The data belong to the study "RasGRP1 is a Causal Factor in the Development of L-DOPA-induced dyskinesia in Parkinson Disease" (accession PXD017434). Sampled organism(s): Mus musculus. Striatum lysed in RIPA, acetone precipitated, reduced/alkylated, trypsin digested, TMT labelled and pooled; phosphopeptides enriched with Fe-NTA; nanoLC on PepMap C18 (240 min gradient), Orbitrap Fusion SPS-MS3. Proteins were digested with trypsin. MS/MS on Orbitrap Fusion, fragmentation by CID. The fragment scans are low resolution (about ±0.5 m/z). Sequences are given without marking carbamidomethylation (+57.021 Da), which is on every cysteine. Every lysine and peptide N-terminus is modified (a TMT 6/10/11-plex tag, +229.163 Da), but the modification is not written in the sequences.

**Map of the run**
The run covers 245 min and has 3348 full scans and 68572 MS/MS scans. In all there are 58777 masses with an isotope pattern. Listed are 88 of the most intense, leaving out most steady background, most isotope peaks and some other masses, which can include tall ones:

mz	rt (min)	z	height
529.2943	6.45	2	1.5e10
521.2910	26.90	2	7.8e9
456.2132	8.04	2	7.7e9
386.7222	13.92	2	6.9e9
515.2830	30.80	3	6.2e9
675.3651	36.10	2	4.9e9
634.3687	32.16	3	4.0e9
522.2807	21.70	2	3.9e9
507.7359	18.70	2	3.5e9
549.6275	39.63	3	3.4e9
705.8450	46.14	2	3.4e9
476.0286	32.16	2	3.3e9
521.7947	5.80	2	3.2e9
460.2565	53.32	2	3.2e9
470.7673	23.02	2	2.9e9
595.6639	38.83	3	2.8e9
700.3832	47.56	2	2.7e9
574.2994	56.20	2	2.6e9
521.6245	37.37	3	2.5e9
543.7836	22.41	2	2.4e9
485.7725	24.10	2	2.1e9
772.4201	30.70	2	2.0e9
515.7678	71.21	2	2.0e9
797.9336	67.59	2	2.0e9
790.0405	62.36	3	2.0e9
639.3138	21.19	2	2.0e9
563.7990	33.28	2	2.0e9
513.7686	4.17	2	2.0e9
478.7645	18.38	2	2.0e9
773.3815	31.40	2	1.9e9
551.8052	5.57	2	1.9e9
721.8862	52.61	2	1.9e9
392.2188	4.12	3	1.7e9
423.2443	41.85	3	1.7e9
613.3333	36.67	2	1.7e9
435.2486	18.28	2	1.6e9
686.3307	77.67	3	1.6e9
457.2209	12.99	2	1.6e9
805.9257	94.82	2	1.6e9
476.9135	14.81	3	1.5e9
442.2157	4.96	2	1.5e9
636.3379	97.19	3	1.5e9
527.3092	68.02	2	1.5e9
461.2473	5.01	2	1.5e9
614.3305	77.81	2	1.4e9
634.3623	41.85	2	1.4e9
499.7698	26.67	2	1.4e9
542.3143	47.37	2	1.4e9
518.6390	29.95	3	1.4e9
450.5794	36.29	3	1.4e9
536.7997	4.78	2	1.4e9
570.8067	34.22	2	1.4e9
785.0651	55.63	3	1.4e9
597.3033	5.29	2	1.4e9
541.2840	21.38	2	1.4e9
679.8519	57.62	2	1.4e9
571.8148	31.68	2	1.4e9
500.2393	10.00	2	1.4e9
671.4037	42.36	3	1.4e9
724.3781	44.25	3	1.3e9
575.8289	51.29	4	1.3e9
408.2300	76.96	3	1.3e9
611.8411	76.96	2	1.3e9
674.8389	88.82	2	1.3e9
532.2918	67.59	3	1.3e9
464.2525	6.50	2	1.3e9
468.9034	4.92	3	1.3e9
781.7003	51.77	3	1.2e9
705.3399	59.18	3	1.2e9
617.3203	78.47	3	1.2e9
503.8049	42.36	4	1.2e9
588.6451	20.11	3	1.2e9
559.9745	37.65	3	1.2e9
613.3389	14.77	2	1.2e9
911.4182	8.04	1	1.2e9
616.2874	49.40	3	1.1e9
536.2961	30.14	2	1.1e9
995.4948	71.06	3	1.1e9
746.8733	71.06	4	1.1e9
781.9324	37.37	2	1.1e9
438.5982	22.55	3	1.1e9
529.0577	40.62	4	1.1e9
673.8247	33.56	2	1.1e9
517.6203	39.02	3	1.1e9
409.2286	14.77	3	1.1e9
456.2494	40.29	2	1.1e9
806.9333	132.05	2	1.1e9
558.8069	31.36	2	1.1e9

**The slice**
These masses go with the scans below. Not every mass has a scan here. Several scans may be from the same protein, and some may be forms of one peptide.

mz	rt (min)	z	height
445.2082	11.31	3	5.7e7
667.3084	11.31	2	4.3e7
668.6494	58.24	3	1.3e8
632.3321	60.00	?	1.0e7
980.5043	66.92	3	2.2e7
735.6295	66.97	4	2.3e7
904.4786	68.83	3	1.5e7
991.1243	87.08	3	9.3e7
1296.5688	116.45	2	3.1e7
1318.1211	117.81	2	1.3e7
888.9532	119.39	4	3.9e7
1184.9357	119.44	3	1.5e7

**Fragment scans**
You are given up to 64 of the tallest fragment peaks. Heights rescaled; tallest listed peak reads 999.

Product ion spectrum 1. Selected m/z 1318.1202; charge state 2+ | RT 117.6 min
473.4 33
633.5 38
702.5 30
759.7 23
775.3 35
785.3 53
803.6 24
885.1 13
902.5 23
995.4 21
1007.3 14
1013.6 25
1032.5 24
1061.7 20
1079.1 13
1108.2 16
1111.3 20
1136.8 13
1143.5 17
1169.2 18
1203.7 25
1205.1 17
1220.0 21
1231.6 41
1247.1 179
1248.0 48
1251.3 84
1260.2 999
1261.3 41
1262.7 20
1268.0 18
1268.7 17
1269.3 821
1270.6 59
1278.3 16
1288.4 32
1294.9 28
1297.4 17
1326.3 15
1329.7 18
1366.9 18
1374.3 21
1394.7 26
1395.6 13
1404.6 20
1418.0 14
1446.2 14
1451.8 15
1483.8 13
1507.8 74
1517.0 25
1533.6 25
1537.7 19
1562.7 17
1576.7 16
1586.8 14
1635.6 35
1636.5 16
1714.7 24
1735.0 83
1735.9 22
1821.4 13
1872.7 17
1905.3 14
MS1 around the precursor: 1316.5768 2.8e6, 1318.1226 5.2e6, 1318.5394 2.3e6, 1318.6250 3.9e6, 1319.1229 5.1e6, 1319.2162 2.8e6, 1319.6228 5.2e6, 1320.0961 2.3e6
Assignment: ETEGEEQAQYLQVTS[Phospho]CPK
Estimated probability: 70%
Competing matches: ETEGEEQAQYLQVT[Phospho]SCPK - 30%
Ions assigned (best match):
mz,ion
473.4,y2
633.5,y3
702.5,y4-H3PO4
775.3,b5
803.6,y5-H3PO4
902.5,y6-H3PO4
1032.5,b7
1203.7,a9
1231.6,b9
1269.3,prec-H3PO4 2+
1394.7,b10
1395.6,b10 M+1
1507.8,b11
1735.0,b13
1735.9,b13 M+1

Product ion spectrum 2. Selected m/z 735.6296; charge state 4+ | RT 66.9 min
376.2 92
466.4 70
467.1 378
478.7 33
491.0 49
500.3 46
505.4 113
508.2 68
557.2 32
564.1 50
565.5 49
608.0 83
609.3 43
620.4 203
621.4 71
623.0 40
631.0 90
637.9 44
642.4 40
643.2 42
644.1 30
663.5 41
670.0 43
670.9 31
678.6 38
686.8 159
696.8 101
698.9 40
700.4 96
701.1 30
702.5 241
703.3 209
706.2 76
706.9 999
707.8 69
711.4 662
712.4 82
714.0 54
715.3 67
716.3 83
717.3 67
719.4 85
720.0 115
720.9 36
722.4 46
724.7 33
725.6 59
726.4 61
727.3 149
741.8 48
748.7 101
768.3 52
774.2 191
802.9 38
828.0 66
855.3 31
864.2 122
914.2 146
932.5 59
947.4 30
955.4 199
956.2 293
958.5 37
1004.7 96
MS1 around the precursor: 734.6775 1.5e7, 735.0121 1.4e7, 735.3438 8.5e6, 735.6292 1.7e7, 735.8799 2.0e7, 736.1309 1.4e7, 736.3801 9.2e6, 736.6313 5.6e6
Assignment: DKTPVQSQQPSATT[Phospho]PSGADEK
Estimated probability: 90%
Ions assigned:
mz,ion
376.2,y1
467.1,y7 2+
505.4,y2
608.0,b7 2+ or y9 2+
620.4,y3
621.4,y3 M+1
637.9,y11-H3PO4 2+
702.5,b2
711.4,prec-H3PO4 4+
828.0,b11 2+
914.2,b13 2+
932.5,y7
1004.7,b14 2+

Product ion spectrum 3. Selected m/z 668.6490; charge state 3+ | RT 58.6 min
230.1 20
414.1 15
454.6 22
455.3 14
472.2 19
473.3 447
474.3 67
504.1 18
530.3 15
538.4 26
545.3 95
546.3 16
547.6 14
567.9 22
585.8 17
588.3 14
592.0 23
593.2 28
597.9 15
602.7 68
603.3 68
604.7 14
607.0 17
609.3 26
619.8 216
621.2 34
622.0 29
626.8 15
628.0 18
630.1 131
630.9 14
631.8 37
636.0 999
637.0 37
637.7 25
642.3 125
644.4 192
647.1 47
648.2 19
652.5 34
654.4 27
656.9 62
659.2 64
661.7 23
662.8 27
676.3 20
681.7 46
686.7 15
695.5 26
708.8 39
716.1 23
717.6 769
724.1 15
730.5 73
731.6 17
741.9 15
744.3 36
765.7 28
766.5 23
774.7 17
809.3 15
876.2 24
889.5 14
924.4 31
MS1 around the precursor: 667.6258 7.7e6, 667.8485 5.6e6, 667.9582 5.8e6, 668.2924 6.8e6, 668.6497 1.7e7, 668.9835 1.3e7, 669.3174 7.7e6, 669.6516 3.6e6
Assignment: no peptide assigned

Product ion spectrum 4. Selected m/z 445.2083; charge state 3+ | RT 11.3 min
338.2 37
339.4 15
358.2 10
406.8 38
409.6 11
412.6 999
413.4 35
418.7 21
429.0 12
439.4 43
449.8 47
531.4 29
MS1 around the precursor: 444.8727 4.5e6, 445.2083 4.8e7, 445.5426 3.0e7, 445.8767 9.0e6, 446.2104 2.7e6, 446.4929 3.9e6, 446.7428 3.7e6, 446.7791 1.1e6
Assignment: EAERNS[Phospho]YR
Estimated probability: 99%
Ions assigned:
mz,ion
338.2,y2
412.6,prec-H3PO4 3+
449.8,b6-H3PO4 2+

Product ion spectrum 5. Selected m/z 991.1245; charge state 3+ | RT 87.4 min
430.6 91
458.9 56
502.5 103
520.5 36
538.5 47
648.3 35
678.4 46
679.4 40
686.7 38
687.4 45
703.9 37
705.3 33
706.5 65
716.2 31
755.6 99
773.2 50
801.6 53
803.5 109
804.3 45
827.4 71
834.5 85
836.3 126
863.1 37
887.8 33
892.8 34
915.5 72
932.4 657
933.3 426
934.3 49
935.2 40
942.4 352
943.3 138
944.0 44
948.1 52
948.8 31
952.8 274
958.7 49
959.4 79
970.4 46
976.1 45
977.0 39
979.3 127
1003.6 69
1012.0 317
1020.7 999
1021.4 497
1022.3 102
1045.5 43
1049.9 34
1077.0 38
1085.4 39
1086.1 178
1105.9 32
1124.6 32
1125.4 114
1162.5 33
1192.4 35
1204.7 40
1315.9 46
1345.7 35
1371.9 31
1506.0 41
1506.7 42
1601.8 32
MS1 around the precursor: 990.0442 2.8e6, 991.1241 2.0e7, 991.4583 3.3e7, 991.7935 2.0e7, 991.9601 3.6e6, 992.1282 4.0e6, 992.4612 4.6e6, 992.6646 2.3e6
Assignment: TSS[Phospho]FAEPGGGGGGGGGGPGGSASGPGGTGGGK
Estimated probability: 40%
Competing matches: TS[Phospho]SFAEPGGGGGGGGGGPGGSASGPGGTGGGK - 40%; T[Phospho]SSFAEPGGGGGGGGGGPGGSASGPGGTGGGK - 5%
Ions assigned (best match):
mz,ion
430.6,y8 2+
458.9,y9 2+
502.5,y10 2+
648.3,y5
803.5,b5
804.3,b5 M+1
834.5,b6-H3PO4
932.4,b6
933.3,b6 M+1
979.3,b23-H3PO4 2+
1003.6,y10
1020.7,y26 2+
1045.5,b9-H3PO4
1125.4,b9-H2O or b26-H2O 2+
1162.5,b27 2+

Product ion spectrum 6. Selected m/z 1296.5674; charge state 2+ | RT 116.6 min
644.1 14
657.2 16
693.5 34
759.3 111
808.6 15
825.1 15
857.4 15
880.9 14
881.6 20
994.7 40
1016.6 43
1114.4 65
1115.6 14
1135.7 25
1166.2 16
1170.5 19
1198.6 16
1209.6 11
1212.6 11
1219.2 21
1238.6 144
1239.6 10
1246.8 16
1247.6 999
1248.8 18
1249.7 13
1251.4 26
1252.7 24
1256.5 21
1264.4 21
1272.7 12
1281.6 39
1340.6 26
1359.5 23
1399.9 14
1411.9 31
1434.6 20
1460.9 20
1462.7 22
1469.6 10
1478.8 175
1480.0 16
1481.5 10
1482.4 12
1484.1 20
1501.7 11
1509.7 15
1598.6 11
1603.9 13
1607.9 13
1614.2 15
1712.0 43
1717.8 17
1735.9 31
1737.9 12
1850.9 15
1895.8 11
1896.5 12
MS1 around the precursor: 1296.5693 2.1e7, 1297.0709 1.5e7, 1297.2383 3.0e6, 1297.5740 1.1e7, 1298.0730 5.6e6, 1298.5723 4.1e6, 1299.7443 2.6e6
Assignment: ES[Phospho]ESDQEPEEEIGMTSEK
Estimated probability: 55%
Competing matches: ESES[Phospho]DQEPEEEIGMTSEK - 45%
Ions assigned (best match):
mz,ion
693.5,y4
759.3,b5-H3PO4
994.7,y7
1016.6,b7-H3PO4
1114.4,b7
1247.6,prec-H3PO4 2+
1252.7,y9
1340.6,b9
1478.8,y11
1712.0,b12
1735.9,y13

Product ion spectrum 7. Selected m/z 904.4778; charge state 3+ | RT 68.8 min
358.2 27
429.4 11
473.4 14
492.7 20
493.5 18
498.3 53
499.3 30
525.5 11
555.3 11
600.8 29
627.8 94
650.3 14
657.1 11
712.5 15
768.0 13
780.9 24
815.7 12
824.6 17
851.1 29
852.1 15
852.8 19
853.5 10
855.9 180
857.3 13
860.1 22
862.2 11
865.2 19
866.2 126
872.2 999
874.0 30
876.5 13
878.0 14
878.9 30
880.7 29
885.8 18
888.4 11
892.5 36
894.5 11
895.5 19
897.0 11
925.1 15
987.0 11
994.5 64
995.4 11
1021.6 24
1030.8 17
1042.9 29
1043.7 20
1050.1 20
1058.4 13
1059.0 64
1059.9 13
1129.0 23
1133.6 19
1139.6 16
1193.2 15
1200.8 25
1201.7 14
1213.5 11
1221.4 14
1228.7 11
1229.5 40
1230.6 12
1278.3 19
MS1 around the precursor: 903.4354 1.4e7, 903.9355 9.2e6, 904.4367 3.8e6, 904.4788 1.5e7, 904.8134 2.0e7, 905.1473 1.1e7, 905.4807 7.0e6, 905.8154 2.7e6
Assignment: QAS[Phospho]GPSSSGAATTVSEKPGPK
Estimated probability: 50%
Competing matches: QASGPSS[Phospho]SGAATTVSEKPGPK - 20%; QASGPS[Phospho]SSGAATTVSEKPGPK - 20%; QASGPSSS[Phospho]GAATTVSEKPGPK - 5%
Ions assigned (best match):
mz,ion
498.3,b3-H3PO4
627.8,y4
851.1,y13 2+
872.2,prec-H3PO4 3+
1129.0,y20-H3PO4 2+
1200.8,y7
1201.7,y7 M+1

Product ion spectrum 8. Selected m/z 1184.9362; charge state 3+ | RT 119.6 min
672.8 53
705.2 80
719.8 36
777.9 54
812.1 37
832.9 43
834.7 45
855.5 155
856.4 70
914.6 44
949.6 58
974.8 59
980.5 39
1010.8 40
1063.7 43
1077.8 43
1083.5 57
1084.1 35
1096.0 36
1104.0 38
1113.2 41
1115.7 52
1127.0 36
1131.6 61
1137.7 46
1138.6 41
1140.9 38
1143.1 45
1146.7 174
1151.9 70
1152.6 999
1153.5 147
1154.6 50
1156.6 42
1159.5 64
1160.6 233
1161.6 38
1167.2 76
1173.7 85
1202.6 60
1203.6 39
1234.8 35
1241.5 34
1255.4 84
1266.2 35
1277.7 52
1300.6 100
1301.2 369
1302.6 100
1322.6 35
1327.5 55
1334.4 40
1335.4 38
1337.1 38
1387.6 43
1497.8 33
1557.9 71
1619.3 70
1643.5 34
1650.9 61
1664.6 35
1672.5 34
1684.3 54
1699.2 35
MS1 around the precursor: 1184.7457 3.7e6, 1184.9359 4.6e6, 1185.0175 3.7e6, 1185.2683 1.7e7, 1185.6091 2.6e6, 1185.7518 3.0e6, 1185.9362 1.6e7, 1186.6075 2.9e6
Assignment: LTVENS[Phospho]PKQETGITEGQGPVGEEEEK
Estimated probability: 85%
Competing matches: other - 15%
Ions assigned:
mz,ion
834.7,b11-H3PO4 2+
855.5,b6-H3PO4
856.4,b6-H3PO4 M+1
949.6,y6
1127.0,b17-H3PO4 2+
1152.6,prec-H3PO4 3+
1202.6,y9
1203.6,y9 M+1
1300.6,y20 2+
1302.6,b20 2+
1387.6,y11

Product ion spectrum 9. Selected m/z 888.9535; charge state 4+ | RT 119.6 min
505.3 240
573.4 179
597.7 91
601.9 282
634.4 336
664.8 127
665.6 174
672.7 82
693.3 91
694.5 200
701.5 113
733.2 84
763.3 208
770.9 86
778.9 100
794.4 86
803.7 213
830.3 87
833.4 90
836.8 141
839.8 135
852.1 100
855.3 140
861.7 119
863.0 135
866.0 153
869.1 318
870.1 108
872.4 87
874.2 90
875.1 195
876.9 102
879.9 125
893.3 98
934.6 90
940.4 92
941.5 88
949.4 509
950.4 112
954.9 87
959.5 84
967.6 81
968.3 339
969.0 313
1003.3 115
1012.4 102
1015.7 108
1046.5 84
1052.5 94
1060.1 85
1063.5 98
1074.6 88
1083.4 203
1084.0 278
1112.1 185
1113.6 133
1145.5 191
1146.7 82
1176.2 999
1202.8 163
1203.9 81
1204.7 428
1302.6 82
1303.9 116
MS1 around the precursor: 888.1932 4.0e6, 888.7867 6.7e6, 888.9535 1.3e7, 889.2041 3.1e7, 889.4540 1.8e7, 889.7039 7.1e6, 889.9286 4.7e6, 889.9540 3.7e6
Assignment: LTVENS[Phospho]PKQETGITEGQGPVGEEEEK
Estimated probability: 75%
Competing matches: LTVENSPKQET[Phospho]GITEGQGPVGEEEEK - 15%
Ions assigned (best match):
mz,ion
505.3,y2
573.4,y8 2+
634.4,y3
694.5,y11 2+
763.3,y4
863.0,b12-H3PO4 2+
866.0,y14 2+
949.4,y6
950.4,y6 M+1
968.3,b13 2+
1084.0,b15 2+
1112.1,b16 2+
1145.5,y8
1176.2,b17 2+
1204.7,b18 2+
1302.6,b20 2+

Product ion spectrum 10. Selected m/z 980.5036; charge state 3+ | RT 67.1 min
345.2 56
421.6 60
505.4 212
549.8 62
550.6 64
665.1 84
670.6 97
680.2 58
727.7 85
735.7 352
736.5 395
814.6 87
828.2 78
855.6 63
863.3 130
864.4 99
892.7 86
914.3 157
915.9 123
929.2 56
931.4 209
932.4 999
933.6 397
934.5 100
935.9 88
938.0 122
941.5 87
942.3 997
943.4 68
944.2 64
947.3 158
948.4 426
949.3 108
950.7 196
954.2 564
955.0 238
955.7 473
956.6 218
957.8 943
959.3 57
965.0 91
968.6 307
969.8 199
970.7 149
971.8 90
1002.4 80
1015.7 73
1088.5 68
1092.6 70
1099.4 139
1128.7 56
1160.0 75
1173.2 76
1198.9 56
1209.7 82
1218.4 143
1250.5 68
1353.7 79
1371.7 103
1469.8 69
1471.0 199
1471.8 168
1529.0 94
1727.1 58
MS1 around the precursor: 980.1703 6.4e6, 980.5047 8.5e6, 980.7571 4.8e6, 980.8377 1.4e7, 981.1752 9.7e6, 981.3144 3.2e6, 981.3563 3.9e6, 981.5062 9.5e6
The same neutral mass as scan 2, at another charge and at about the same time. The peaks in common include that scan's b11 2+, b13 2+, y2 and y7.
Assignment: DKTPVQSQQPSATT[Phospho]PSGADEK
Estimated probability: 60%
Competing matches: DKTPVQSQQPSAT[Phospho]TPSGADEK - 30%; DKTPVQSQQPS[Phospho]ATTPSGADEK - 10%
Ions assigned (best match):
mz,ion
345.2,b1
505.4,y2
735.7,y12 2+
814.6,y14-H3PO4 2+
828.2,b11 2+
863.3,y14 2+ or b12 2+
914.3,b13 2+
932.4,y7
933.6,y7 M+1
955.7,b14-H3PO4 2+
1015.7,y8-H3PO4
1218.4,b19 2+
1371.7,y12-H3PO4
1469.8,y12
1471.0,b9

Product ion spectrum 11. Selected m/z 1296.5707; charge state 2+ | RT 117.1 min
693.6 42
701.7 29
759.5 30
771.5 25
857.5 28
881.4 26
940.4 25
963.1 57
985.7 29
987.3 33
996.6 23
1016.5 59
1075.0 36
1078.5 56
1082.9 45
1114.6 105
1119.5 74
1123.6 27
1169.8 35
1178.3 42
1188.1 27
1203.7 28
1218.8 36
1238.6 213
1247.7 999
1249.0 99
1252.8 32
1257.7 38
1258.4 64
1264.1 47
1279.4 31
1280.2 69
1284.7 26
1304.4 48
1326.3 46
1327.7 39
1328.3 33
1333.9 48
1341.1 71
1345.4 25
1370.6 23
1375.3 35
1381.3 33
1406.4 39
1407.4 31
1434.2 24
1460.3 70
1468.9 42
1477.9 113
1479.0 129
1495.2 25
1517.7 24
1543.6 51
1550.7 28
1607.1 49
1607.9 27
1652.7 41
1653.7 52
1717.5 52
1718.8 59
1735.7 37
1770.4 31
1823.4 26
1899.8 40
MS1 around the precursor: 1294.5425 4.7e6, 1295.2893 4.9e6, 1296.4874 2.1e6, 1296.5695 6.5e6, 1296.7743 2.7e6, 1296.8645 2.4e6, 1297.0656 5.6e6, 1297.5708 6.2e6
Assignment: ES[Phospho]ESDQEPEEEIGMTSEK
Estimated probability: 50%
Competing matches: ESES[Phospho]DQEPEEEIGMTSEK - 40%
Ions assigned (best match):
mz,ion
693.6,y4
759.5,b5-H3PO4
857.5,b5
1016.5,b7-H3PO4
1114.6,b7
1123.6,y8
1247.7,prec-H3PO4 2+
1252.8,y9
1479.0,y11
1607.9,y12
1899.8,b14

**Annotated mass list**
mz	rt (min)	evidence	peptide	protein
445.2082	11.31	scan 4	EAERNS[Phospho]YR	Ank2
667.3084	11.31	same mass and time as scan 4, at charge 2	EAERNS[Phospho]YR	Ank2
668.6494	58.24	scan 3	not assigned	-
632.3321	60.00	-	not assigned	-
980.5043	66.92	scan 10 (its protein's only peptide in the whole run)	DKTPVQSQQPSATT[Phospho]PSGADEK (site uncertain)	Psmd2 (rests on one peptide)
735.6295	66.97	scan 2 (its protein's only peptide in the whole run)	DKTPVQSQQPSATT[Phospho]PSGADEK	Psmd2 (rests on one peptide)
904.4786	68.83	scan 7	QAS[Phospho]GPSSSGAATTVSEKPGPK (site uncertain)	Clip2
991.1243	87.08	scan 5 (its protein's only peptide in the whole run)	TSS[Phospho]FAEPGGGGGGGGGGPGGSASGPGGTGGGK (site uncertain)	Gsk3a (rests on one peptide)
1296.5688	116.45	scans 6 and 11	ES[Phospho]ESDQEPEEEIGMTSEK (site uncertain)	Ank2
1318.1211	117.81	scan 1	ETEGEEQAQYLQVTS[Phospho]CPK (site uncertain)	Kcna2
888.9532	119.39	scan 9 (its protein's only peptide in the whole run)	LTVENS[Phospho]PKQETGITEGQGPVGEEEEK (site uncertain)	Denr (rests on one peptide)
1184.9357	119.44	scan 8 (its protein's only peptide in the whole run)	LTVENS[Phospho]PKQETGITEGQGPVGEEEEK	Denr (rests on one peptide)

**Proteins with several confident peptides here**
- Scans 4, 6 and 11: 2 peptides of Ankyrin-2 (Ank2, Q8C8R3). These scans cover residues 939-946 and 1425-1442 of its 3898 residues.